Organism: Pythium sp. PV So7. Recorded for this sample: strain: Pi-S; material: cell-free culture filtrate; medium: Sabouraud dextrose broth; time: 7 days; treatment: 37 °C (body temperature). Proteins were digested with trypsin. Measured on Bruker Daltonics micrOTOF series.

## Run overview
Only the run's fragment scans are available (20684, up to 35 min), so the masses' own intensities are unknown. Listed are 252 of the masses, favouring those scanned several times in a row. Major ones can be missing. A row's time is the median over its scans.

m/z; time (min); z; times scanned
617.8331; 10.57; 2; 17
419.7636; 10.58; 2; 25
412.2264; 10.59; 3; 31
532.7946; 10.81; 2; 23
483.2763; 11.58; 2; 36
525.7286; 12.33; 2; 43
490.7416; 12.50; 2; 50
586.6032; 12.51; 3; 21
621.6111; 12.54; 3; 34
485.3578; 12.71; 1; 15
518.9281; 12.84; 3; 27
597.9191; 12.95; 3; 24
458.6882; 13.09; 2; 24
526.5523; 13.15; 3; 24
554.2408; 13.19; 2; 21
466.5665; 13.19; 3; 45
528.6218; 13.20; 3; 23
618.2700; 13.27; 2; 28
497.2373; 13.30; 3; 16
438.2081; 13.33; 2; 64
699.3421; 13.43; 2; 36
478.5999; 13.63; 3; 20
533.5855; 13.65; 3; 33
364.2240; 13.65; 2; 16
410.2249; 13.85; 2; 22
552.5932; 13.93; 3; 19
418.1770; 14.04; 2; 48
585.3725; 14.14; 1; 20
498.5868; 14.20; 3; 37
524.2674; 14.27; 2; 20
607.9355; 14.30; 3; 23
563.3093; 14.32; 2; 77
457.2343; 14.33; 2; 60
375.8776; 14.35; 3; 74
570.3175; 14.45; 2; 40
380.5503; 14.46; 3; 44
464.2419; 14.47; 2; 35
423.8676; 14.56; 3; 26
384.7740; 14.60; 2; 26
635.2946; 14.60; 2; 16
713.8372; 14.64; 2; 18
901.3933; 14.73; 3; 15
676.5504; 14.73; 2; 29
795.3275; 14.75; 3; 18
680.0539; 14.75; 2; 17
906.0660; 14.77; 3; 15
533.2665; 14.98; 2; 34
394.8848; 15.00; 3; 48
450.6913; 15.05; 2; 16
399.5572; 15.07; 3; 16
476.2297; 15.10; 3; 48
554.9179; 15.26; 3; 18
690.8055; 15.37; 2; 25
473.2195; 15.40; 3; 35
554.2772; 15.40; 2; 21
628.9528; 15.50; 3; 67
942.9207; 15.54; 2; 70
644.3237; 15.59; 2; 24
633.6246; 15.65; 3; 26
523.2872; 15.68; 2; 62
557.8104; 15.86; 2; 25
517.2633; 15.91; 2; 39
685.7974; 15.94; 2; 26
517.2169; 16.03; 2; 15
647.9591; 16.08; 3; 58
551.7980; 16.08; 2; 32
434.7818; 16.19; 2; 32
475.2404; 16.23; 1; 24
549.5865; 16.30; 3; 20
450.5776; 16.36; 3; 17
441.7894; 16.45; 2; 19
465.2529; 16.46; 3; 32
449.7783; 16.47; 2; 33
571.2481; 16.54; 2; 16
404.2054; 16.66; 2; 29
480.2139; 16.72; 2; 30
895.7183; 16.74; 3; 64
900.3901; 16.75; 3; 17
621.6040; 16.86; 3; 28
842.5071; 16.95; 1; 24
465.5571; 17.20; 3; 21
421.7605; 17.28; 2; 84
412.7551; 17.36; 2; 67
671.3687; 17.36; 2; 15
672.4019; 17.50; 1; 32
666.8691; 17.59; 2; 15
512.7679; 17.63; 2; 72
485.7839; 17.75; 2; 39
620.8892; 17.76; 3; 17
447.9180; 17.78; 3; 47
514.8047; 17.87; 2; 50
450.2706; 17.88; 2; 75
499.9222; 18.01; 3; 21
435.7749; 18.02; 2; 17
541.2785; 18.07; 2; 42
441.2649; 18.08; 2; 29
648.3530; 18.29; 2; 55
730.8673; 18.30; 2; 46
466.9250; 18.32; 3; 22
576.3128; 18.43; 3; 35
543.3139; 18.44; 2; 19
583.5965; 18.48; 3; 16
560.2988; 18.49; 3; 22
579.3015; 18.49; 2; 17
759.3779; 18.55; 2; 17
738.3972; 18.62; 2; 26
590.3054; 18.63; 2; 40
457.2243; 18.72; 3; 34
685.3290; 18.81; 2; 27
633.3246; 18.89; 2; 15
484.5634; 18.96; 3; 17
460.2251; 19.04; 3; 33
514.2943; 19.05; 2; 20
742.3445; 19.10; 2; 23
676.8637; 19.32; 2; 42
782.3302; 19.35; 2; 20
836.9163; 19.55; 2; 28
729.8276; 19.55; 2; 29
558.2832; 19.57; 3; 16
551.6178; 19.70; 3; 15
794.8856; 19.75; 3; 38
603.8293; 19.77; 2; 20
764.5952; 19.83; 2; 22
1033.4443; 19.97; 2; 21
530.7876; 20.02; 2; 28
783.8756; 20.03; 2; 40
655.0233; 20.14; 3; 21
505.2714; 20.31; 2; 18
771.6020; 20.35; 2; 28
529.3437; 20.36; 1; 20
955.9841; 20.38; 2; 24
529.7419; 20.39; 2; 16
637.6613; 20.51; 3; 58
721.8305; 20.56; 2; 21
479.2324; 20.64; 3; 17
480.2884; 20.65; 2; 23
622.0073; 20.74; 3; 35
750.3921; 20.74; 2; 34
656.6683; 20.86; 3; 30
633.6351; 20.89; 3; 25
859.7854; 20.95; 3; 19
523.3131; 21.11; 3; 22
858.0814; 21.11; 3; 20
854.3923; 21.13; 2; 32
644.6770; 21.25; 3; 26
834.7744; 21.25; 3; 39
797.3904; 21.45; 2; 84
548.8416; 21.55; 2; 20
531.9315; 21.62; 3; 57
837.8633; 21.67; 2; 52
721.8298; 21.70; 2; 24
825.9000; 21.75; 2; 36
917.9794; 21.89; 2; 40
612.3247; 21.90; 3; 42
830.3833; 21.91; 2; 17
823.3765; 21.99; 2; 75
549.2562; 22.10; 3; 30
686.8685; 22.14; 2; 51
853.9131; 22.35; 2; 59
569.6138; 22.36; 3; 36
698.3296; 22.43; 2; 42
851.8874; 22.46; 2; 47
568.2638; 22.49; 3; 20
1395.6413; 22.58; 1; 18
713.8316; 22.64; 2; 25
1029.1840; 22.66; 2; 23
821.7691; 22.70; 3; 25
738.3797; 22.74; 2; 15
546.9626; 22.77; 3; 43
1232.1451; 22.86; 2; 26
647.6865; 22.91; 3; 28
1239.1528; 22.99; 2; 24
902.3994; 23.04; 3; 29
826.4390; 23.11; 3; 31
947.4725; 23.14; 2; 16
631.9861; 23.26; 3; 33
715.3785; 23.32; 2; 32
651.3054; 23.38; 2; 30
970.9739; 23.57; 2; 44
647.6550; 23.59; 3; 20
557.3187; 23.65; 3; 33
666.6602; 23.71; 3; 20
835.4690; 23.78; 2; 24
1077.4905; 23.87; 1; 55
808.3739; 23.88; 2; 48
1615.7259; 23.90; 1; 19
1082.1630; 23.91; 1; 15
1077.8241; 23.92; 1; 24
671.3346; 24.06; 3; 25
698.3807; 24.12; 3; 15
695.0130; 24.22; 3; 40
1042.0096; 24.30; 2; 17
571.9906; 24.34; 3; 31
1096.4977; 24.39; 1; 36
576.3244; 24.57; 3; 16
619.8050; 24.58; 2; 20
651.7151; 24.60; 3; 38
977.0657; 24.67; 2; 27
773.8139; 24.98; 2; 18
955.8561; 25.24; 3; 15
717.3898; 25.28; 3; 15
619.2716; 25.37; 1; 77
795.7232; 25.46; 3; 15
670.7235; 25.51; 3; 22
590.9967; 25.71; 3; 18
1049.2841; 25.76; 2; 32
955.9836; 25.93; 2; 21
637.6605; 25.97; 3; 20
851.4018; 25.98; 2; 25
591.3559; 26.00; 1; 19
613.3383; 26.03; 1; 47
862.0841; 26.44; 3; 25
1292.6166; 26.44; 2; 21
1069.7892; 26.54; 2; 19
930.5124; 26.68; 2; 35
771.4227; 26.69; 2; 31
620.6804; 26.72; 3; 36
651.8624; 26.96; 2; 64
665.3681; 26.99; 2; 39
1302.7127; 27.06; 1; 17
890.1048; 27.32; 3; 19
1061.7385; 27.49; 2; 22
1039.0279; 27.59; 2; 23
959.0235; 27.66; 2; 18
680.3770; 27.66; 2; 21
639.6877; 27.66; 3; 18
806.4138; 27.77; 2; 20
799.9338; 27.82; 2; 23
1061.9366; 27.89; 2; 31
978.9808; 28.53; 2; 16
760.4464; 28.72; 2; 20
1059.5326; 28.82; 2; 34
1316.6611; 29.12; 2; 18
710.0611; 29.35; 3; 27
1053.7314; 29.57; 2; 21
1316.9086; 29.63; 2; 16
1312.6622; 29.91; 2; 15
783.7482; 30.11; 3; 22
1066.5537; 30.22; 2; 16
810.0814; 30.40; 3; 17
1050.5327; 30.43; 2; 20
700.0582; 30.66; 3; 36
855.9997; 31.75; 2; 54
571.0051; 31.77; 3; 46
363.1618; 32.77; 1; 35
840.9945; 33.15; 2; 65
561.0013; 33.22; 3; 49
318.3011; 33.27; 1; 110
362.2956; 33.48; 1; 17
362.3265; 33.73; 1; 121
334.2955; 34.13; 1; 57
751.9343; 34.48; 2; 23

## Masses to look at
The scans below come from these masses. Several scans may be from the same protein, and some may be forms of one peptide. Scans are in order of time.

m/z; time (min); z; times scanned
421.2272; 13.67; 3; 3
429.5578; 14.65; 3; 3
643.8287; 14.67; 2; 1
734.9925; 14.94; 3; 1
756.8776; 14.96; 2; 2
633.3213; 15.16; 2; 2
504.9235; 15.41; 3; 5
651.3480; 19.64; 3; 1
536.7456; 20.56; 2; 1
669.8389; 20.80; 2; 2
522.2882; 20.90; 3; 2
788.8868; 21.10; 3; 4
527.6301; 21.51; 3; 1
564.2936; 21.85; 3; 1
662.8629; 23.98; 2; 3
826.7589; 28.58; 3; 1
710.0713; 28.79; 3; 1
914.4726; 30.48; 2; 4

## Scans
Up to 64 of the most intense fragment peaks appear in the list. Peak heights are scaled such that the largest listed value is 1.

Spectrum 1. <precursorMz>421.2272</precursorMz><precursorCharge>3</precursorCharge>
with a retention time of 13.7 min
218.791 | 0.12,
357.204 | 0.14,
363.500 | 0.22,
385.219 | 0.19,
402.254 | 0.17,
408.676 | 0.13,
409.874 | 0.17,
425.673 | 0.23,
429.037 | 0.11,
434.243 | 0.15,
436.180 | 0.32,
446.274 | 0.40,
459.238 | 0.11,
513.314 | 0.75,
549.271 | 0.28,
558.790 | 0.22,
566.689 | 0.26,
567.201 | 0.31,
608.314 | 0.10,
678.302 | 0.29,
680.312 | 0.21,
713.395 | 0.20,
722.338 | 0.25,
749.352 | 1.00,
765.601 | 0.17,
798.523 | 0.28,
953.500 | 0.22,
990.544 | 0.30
Fragment matches: 436.180 y3 | 549.271 y4 | 678.302 y5 | 749.352 y6 | 990.544 y8 | 385.219 b3 | 513.314 b4 | 713.395 b6 | 357.204 b6(2+)
Sequence: RDLKAELC(cam)EK
Probability: 0.99
Runners-up: nothing close

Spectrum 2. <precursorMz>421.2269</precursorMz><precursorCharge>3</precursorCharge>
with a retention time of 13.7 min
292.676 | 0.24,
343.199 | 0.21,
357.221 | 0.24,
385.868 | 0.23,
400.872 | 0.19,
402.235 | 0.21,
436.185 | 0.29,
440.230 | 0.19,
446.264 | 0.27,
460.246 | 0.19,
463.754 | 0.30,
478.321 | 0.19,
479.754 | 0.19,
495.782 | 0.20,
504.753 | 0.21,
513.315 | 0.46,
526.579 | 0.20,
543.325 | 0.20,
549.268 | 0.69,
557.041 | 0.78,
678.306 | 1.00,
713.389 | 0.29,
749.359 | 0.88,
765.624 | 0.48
The same precursor as scan 1 and at about the same time. The peaks in common include that scan's b4, b6, y3, y4, y5 and y6.
Fragment matches: 436.185 y3 | 549.268 y4 | 678.306 y5 | 749.359 y6 | 513.315 b4 | 292.676 b5(2+) | 713.389 b6 | 357.221 a3
Sequence: RDLKAELC(cam)EK
Probability: 0.90
Runners-up: nothing close

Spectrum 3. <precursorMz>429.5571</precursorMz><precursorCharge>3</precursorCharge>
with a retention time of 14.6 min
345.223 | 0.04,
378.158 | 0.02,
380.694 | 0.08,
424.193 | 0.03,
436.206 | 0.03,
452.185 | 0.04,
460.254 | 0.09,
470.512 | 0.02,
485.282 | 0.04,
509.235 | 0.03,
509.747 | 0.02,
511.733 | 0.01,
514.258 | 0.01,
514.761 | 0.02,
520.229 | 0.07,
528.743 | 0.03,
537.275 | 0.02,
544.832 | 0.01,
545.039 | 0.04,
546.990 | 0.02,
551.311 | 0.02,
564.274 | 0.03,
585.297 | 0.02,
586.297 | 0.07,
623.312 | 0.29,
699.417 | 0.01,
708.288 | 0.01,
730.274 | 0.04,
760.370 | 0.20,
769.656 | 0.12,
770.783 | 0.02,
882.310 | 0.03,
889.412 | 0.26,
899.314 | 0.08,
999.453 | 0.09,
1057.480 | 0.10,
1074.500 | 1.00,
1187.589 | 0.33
Fragment matches: 345.223 y3 | 460.254 y4 | 623.312 y5 | 760.370 y6 | 380.694 y6(2+) | 889.412 y7 | 509.235 y8(2+) | 1074.500 y9 | 1187.589 y10 | 436.206 y7-H2O(2+) | 999.453 y8-H2O | 1057.480 y9-NH3 | 528.743 y9-H2O(2+) | 585.297 y10-H2O(2+) | 452.185 GQEH internal
Sequence: VIGQEHYDVAR
Probability: 0.99
Runners-up: nothing close

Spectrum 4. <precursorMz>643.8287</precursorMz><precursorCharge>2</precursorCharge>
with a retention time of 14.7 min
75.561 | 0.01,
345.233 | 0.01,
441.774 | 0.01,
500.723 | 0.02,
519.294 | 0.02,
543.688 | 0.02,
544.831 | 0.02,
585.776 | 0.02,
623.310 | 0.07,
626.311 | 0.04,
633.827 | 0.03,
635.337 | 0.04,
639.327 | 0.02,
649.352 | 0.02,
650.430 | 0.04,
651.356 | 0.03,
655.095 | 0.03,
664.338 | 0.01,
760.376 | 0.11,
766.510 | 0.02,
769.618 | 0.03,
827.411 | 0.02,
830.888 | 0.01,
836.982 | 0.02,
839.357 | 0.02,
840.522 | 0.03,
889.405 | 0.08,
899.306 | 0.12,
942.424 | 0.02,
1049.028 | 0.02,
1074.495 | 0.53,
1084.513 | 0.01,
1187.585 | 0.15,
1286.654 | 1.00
The same neutral mass as scan 3, in a different charge state and at about the same time. The peaks in common include that scan's y5, y6, y7, y9 and y10.
Fragment matches: 623.310 y5 | 760.376 y6 | 889.405 y7 | 1074.495 y9 | 1187.585 y10 | 664.338 b6 | 827.411 b7 | 942.424 b8 | 500.723 y8-NH3(2+) | 585.776 y10-NH3(2+)
Sequence: VIGQEHYDVAR
Probability: 0.99
Runners-up: nothing close

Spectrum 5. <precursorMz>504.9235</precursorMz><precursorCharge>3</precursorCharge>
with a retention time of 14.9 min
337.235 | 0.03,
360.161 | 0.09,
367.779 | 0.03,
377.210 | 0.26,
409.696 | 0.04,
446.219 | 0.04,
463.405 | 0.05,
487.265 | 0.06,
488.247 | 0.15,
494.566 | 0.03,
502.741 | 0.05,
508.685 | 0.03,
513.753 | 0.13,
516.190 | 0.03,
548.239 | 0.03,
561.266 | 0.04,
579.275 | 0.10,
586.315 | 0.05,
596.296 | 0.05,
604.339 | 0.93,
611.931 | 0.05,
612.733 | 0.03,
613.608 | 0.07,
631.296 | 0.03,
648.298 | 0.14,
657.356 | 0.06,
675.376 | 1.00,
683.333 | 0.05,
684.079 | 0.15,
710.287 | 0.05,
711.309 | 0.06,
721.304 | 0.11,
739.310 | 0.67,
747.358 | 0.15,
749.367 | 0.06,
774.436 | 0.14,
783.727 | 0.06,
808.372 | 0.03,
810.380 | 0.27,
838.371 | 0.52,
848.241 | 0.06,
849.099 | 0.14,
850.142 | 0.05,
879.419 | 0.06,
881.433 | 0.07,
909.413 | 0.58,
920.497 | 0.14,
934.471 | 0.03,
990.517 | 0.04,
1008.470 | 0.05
Fragment matches: 377.210 y3 | 604.339 y5 | 675.376 y6 | 774.436 y7 | 934.471 y8 | 579.275 b5 | 739.310 b6 | 838.371 b7 | 909.413 b8 | 1008.470 b9 | 487.265 y4-H2O | 488.247 y4-NH3 | 657.356 y6-H2O | 648.298 y11-H2O(2+) | 561.266 b5-H2O | 721.304 b6-H2O | 711.309 a6 | 810.380 a7
Sequence: AKDYTC(cam)VAVQTTR
Probability: 0.99
Runners-up: nothing close

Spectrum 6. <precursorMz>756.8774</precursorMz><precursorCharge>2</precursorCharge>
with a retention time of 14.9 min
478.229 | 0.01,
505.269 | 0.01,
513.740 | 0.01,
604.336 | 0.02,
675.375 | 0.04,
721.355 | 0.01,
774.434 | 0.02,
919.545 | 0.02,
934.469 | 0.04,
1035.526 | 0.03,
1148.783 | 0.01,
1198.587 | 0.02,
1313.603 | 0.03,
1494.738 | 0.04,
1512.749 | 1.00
Same neutral mass as scan 5, at another charge and at about the same time. The peaks in common include that scan's y5, y6, y7 and y8.
Fragment matches: 505.269 y4 | 604.336 y5 | 675.375 y6 | 774.434 y7 | 934.469 y8 | 1035.526 y9 | 1198.587 y10 | 1313.603 y11 | 721.355 y12(2+) | 478.229 b4
Sequence: AKDYTC(cam)VAVQTTR
Probability: 0.99
Runners-up: nothing close

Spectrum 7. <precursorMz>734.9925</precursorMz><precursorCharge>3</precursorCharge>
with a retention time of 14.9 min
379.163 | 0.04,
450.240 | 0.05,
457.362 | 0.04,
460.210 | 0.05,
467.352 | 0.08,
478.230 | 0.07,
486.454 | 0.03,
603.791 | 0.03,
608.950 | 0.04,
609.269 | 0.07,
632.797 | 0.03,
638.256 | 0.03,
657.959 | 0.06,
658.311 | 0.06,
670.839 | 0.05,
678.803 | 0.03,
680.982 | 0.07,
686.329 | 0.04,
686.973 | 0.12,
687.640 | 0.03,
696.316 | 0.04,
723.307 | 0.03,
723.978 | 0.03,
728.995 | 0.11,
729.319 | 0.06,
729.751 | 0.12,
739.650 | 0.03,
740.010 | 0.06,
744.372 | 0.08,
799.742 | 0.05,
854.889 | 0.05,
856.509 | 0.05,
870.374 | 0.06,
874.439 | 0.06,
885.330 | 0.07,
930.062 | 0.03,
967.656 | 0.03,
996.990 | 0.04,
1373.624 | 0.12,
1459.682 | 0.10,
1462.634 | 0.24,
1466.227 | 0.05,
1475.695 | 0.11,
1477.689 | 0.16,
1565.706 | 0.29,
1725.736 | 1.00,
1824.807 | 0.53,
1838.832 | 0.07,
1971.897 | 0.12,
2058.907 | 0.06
Fragment matches: 874.439 y8 | 603.791 y11(2+) | 696.316 y13(2+) | 1565.706 y15 | 1725.736 y16 | 1824.807 y17 | 1971.897 y18 | 657.959 y18(3+) | 2058.907 y19 | 686.973 y19(3+) | 379.163 b4 | 478.230 b5 | 638.256 b6 | 1373.624 y13-H2O | 728.995 prec-H2O(3+) | 729.319 prec-NH3(3+)
Sequence: GSSFVC(cam)SSQGTC(cam)APEGKGQMK
Probability: 0.90
Runners-up: nothing close

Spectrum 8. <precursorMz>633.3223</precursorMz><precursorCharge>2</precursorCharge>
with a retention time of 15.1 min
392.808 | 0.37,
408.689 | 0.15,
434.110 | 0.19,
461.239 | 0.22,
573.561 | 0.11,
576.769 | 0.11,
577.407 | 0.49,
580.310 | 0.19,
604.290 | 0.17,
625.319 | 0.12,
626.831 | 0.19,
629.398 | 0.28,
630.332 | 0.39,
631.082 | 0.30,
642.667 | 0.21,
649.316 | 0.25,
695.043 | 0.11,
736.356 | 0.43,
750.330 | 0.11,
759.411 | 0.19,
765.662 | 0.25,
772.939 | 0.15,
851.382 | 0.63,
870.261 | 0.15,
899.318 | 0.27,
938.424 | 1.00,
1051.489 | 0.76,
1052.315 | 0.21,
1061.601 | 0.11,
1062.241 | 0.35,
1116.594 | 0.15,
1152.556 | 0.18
Fragment matches: 461.239 y4 | 649.316 y6 | 736.356 y7 | 851.382 y8 | 938.424 y9 | 1051.489 y10 | 1152.556 y11 | 576.769 y11(2+)
Sequence: LTLSDSSTSQAR
Probability: 0.99
Runners-up: nothing close

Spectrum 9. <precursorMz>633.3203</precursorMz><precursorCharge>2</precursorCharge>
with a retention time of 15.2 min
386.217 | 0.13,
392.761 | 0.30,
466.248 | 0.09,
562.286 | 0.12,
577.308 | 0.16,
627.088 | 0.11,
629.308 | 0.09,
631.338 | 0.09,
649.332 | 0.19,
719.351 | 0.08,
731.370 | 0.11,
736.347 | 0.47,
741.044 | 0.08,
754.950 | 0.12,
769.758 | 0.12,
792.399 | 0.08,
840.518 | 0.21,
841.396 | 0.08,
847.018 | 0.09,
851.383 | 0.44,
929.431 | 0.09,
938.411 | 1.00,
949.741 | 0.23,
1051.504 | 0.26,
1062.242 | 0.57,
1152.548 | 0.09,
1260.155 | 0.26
The same precursor as scan 8 and at about the same time. Shared peaks include scan 8's y6, y7, y8, y9, y10 and y11.
Fragment matches: 562.286 y5 | 649.332 y6 | 736.347 y7 | 851.383 y8 | 938.411 y9 | 1051.504 y10 | 1152.548 y11
Sequence: LTLSDSSTSQAR
Probability: 0.99
Runners-up: nothing close

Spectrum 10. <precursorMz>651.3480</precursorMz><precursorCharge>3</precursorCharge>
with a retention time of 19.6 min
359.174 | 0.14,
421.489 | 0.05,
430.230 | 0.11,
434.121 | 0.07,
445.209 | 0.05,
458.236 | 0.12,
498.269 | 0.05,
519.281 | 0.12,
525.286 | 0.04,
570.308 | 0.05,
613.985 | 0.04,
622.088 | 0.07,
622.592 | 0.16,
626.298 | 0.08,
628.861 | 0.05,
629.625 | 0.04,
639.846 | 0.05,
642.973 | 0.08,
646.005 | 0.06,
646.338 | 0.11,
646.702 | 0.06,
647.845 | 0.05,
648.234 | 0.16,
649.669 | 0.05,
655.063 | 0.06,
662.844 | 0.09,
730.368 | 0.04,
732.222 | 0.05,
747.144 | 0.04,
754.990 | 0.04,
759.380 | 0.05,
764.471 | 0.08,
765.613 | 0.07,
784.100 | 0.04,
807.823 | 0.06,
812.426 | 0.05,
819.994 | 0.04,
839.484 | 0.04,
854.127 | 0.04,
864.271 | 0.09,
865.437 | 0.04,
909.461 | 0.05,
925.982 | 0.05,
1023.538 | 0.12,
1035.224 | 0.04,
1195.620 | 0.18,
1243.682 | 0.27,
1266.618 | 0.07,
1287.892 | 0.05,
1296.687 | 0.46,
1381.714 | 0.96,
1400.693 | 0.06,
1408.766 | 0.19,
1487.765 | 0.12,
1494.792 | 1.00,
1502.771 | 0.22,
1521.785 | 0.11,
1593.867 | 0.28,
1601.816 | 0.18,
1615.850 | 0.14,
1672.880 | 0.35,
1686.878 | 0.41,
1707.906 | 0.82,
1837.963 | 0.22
Fragment matches: 1195.620 y11 | 662.844 y12(2+) | 1381.714 y13 | 1494.792 y14 | 1593.867 y15 | 1707.906 y16 | 359.174 b3 | 458.236 b4
Sequence: IMNVIGEPVDERGPINAK
Probability: 0.85
Runners-up: nothing close

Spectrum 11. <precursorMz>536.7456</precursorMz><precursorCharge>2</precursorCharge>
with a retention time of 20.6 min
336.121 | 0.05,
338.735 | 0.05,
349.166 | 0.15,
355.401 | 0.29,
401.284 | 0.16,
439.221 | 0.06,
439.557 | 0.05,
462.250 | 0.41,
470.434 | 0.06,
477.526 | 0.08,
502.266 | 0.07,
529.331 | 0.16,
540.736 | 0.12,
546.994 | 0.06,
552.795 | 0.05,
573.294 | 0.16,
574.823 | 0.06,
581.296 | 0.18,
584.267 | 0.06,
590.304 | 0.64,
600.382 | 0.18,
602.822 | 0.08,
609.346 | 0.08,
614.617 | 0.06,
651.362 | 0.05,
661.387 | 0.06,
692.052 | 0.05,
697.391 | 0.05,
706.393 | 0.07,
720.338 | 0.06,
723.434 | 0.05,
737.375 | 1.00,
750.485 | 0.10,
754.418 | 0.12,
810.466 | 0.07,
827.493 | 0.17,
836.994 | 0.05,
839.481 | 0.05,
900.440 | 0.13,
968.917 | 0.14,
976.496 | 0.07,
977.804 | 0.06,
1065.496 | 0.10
Fragment matches: 349.166 y2 | 462.250 y3 | 590.304 y4 | 737.375 y5 | 900.440 y6 | 336.121 b3
Sequence: DGYFQLC(cam)R(me)
Probability: 0.90
Runners-up: nothing close

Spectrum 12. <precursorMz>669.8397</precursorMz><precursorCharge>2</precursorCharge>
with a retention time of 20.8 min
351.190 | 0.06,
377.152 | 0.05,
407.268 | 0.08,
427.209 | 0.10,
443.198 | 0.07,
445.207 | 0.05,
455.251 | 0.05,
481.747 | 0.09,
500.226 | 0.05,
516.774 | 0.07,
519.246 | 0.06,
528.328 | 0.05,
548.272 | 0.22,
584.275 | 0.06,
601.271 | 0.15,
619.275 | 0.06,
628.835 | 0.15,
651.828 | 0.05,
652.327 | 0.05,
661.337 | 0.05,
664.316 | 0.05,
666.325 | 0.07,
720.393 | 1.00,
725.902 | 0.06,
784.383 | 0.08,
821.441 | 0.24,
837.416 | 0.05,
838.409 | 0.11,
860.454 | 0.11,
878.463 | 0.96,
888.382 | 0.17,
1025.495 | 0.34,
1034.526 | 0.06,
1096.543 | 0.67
Fragment matches: 407.268 y3 | 720.393 y6 | 821.441 y7 | 878.463 y8 | 1025.495 y9 | 1096.543 y10 | 619.275 b6 | 860.454 y8-H2O | 443.198 b4-H2O | 601.271 b6-H2O | 652.327 b7-CH4SO | 377.152 AM(ox)GT internal
Sequence: EIAM(ox)GTPSELFK
Probability: 0.99
Runners-up: nothing close

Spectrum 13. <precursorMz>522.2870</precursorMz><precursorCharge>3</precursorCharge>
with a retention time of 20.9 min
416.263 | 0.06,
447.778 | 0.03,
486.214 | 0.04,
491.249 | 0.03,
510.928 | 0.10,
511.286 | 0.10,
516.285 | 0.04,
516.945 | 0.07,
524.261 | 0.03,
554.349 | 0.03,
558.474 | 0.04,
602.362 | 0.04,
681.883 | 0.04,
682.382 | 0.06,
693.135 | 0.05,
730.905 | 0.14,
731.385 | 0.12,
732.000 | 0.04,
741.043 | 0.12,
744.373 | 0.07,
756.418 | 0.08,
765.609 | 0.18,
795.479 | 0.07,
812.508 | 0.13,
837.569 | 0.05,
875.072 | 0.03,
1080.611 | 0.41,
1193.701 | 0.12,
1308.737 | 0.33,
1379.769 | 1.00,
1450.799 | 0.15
Fragment matches: 795.479 y6 | 447.778 y7(2+) | 1080.611 y9 | 1193.701 y10 | 1308.737 y11 | 1379.769 y12 | 1450.799 y13 | 681.883 y12-NH3(2+) | 516.285 prec-H2O(3+) | 682.382 y12-NH3(2+) isotope
Sequence: NAADIDAVLEHLRK
Probability: 0.99
Runners-up: nothing close

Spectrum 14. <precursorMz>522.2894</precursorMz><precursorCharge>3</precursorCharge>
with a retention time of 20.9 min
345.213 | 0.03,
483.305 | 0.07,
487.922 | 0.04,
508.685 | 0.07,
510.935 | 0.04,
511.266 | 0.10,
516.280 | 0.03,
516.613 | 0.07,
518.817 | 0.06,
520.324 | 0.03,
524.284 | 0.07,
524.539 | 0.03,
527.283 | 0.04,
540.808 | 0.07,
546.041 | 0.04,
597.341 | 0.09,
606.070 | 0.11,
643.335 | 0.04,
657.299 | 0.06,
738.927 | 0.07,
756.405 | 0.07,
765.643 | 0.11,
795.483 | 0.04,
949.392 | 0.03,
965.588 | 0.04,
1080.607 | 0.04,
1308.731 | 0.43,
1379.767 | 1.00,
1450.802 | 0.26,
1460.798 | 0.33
The same precursor as scan 13 and at about the same time. The peaks in common include scan 13's y6, y9, y11, y12 and y13.
Fragment matches: 795.483 y6 | 965.588 y8 | 483.305 y8(2+) | 1080.607 y9 | 540.808 y9(2+) | 1308.731 y11 | 1379.767 y12 | 1450.802 y13 | 516.280 prec-H2O(3+) | 516.613 prec-NH3(3+)
Sequence: NAADIDAVLEHLRK
Probability: 0.90
Runners-up: nothing close

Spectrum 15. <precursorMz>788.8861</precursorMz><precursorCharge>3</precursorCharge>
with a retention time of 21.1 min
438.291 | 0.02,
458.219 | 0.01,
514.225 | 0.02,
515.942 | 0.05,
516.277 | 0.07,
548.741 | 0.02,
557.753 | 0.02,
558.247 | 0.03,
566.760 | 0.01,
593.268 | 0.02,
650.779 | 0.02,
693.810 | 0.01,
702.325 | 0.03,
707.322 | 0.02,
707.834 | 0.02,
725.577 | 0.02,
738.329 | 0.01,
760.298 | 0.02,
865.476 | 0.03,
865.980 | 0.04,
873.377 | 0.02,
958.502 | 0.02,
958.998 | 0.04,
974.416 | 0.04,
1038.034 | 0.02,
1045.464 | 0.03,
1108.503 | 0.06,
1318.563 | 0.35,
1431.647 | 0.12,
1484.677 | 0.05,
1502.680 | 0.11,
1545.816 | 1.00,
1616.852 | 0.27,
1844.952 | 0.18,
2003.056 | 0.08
Fragment matches: nothing assigned
Sequence: none found

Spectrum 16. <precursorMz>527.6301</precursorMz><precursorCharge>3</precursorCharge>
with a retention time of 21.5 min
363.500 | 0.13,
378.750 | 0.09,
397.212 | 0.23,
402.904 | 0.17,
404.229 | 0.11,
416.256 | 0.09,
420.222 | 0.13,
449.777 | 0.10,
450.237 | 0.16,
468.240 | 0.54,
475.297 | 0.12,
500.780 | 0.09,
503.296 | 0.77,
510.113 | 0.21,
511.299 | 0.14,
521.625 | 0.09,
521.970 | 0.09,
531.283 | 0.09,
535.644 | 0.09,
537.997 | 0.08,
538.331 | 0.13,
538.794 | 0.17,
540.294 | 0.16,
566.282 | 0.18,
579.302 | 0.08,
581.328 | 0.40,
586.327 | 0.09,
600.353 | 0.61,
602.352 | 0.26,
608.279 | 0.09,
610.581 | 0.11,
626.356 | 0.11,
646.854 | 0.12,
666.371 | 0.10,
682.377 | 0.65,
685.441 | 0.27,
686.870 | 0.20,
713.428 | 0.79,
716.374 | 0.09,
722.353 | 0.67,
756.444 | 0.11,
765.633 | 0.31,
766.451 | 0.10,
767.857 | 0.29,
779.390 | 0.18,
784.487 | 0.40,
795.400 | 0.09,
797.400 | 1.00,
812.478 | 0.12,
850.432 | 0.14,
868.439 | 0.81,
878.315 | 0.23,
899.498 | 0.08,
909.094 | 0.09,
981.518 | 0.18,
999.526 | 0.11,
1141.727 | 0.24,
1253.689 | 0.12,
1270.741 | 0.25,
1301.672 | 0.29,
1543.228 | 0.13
Fragment matches: 468.240 y4 | 581.328 y5 | 682.377 y6 | 797.400 y7 | 868.439 y8 | 981.518 y9 | 404.229 b4 | 503.296 b5 | 600.353 b6 | 713.428 b7 | 899.498 b9 | 500.780 b10(2+) | 450.237 y4-H2O | 779.390 y7-H2O | 850.432 y8-H2O | 531.283 y10-NH3(2+) | 766.451 b8-H2O | 685.441 a7 | 521.625 prec-H2O(3+)
Sequence: AGKFVPLADTISSFK
Probability: 0.99
Runners-up: nothing close

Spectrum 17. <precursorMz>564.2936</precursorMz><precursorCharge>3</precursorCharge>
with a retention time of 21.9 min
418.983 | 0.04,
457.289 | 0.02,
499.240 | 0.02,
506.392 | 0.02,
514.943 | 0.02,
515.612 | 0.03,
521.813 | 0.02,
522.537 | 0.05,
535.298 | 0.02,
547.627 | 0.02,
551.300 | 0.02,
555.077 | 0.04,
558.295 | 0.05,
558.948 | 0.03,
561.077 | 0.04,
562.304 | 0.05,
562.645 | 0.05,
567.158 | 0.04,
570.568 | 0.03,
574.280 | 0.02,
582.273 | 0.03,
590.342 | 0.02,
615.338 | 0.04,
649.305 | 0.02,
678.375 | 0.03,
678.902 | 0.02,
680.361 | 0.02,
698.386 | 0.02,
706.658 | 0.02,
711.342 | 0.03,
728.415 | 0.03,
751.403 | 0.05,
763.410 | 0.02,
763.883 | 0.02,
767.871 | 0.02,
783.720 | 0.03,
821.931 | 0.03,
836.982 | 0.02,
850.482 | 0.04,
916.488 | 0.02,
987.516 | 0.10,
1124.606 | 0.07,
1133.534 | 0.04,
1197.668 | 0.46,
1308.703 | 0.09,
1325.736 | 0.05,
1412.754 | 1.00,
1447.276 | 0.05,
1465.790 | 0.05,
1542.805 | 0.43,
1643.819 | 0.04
Fragment matches: 680.361 y6 | 751.403 y7 | 850.482 y8 | 987.516 y9 | 1197.668 y11 | 1325.736 y12 | 1412.754 y13 | 1308.703 y12-NH3 | 763.410 y14-H2O(2+) | 763.883 b14-H2O(2+) | 558.295 prec-H2O(3+)
Sequence: FMSQPLHVAEVFTGK
Probability: 0.99
Runners-up: nothing close

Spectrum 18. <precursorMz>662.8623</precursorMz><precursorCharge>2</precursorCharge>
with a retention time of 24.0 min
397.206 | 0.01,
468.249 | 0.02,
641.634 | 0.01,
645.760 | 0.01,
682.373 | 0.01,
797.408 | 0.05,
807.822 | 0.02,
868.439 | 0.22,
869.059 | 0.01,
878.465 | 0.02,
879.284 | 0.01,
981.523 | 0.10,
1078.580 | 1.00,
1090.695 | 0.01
Relative to scan 16, this peptide measures about 256.16 Da lighter. The peaks in common include that scan's y4, y6, y7, y8 and y9.
Fragment matches: 468.249 y4 | 682.373 y6 | 797.408 y7 | 868.439 y8 | 981.523 y9 | 1078.580 y10 | 397.206 PLAD internal
Sequence: FVPLADTISSFK
Probability: 0.99
Runners-up: nothing close

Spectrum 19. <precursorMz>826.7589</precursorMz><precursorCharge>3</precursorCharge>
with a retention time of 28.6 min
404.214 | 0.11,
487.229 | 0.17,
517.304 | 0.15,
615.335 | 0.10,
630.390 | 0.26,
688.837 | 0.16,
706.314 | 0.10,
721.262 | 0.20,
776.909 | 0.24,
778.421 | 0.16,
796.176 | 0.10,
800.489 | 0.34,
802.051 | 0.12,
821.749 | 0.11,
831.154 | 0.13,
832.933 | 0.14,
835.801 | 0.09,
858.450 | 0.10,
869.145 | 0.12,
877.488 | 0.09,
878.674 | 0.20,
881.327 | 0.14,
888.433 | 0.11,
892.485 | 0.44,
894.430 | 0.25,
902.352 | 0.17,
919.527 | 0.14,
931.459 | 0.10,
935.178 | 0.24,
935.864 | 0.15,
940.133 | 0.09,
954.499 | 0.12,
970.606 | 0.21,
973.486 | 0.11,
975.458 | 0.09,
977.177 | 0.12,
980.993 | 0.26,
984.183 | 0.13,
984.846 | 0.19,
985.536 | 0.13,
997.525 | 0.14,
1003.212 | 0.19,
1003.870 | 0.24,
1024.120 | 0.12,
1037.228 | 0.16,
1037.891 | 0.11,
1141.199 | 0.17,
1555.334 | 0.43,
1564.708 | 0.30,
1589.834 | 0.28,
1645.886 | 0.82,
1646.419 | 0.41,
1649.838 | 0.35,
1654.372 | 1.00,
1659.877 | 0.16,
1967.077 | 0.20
Fragment matches: 517.304 y4 | 630.390 y5 | 800.489 y7 | 970.606 y9
Sequence: NLTC(cam)VSNNAGVDDFGLGLLLQTR at M+1
Probability: 0.50
Runners-up: nothing close

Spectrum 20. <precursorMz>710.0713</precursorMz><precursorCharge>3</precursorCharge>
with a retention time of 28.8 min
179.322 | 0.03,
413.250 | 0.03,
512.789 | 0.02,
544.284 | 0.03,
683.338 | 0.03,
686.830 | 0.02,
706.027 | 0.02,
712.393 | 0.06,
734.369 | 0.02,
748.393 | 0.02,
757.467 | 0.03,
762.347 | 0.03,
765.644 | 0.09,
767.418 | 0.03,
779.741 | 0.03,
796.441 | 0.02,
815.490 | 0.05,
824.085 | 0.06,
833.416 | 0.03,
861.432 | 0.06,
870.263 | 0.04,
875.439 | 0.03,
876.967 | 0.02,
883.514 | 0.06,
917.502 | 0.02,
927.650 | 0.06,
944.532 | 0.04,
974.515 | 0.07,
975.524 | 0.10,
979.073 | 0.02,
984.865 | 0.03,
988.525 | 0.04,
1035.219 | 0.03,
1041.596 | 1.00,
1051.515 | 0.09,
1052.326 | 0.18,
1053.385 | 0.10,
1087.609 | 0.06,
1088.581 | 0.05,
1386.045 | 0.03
Fragment matches: 815.490 y8 | 944.532 y9 | 1041.596 y10 | 757.467 b8 | 917.502 b9 | 974.515 b10 | 1087.609 b11 | 512.789 y10-NH3(2+)
Sequence: LIVGGFGLC(cam)GIPENSIAALVK
Probability: 0.90
Runners-up: nothing close

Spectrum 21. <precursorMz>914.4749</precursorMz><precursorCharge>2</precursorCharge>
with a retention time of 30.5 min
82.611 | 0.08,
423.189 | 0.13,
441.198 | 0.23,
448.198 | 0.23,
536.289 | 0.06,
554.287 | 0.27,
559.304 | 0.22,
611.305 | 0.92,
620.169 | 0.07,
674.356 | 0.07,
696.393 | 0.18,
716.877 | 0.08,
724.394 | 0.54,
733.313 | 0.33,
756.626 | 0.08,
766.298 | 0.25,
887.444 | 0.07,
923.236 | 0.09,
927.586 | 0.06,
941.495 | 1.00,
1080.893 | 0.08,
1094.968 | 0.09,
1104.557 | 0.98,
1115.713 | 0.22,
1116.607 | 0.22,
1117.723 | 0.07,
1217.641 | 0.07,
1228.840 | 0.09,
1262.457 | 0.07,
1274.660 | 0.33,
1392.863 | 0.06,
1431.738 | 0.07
Fragment matches: 559.304 y5 | 941.495 y9 | 1104.557 y10 | 1217.641 y11 | 1274.660 y12 | 441.198 b4 | 554.287 b5 | 611.305 b6 | 724.394 b7 | 887.444 b8 | 423.189 b4-H2O | 696.393 a7
Sequence: (pyro)-QISELGIYPAVDPLDSK
Probability: 0.90
Runners-up: nothing close

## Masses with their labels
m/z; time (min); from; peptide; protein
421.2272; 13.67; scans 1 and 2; RDLKAELC(cam)EK; protein-disulfide reductase (A0AAD5LJ82)
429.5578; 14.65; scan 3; VIGQEHYDVAR; ATP synthase subunit beta (A0AAD5Q6R7)
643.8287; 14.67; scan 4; VIGQEHYDVAR; ATP synthase subunit beta (A0AAD5Q6R7)
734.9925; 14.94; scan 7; GSSFVC(cam)SSQGTC(cam)APEGKGQMK; EGF-like domain-containing protein (A0AAD5M4S1)
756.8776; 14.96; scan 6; AKDYTC(cam)VAVQTTR; EGF-like domain-containing protein (A0AAD5M4S1)
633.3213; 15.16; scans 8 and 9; LTLSDSSTSQAR; Succinyl-CoA:3-ketoacid-coenzyme A transferase (A0AAD5LJC2)
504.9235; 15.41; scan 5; AKDYTC(cam)VAVQTTR; EGF-like domain-containing protein (A0AAD5M4S1)
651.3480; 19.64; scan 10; IMNVIGEPVDERGPINAK; ATP synthase subunit beta (A0AAD5Q6R7)
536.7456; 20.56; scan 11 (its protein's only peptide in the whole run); DGYFQLC(cam)R(me); Uncharacterized protein (A0AAD5M5M6) (rests on one peptide)
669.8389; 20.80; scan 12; EIAM(ox)GTPSELFK; TRASH domain-containing protein (A0AAD5QCA2)
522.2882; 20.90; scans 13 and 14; NAADIDAVLEHLRK; protein-disulfide reductase (A0AAD5LJ82)
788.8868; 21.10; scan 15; unknown; -
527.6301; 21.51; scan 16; AGKFVPLADTISSFK; ATP synthase subunit beta (A0AAD5Q6R7)
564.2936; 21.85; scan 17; FMSQPLHVAEVFTGK; ATP synthase subunit beta (A0AAD5Q6R7)
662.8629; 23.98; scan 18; FVPLADTISSFK; ATP synthase subunit beta (A0AAD5Q6R7)
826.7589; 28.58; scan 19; NLTC(cam)VSNNAGVDDFGLGLLLQTR at M+1 (uncertain); Succinyl-CoA:3-ketoacid-coenzyme A transferase (A0AAD5LJC2), if the peptide is right
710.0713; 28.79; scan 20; LIVGGFGLC(cam)GIPENSIAALVK; Succinyl-CoA:3-ketoacid-coenzyme A transferase (A0AAD5LJC2)
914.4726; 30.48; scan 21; (pyro)-QISELGIYPAVDPLDSK; ATP synthase subunit beta (A0AAD5Q6R7)

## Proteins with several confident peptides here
- Scans 1, 2, 13 and 14: 2 peptides of protein-disulfide reductase (P43SY_005178, A0AAD5LJ82, Pythium insidiosum). These scans cover residues 94-103 and 133-146 of its 146 residues.
- Scans 3, 4, 10, 16, 17, 18 and 21: 6 peptides of ATP synthase subunit beta (P43SY_001033, A0AAD5Q6R7, Pythium insidiosum). These scans cover residues 113-130, 361-377, 385-395 and 436-465 of its 502 residues.
- Scans 5, 6 and 7: 2 peptides of EGF-like domain-containing protein (P43SY_007673, A0AAD5M4S1, Pythium insidiosum). These scans cover residues 43-55 and 192-212 of its 353 residues.
- Scans 8, 9 and 20: 2 peptides of Succinyl-CoA:3-ketoacid-coenzyme A transferase (P43SY_000920, A0AAD5LJC2, Pythium insidiosum). These scans cover residues 50-70 and 273-284 of its 503 residues. Scan 19 may belong here too.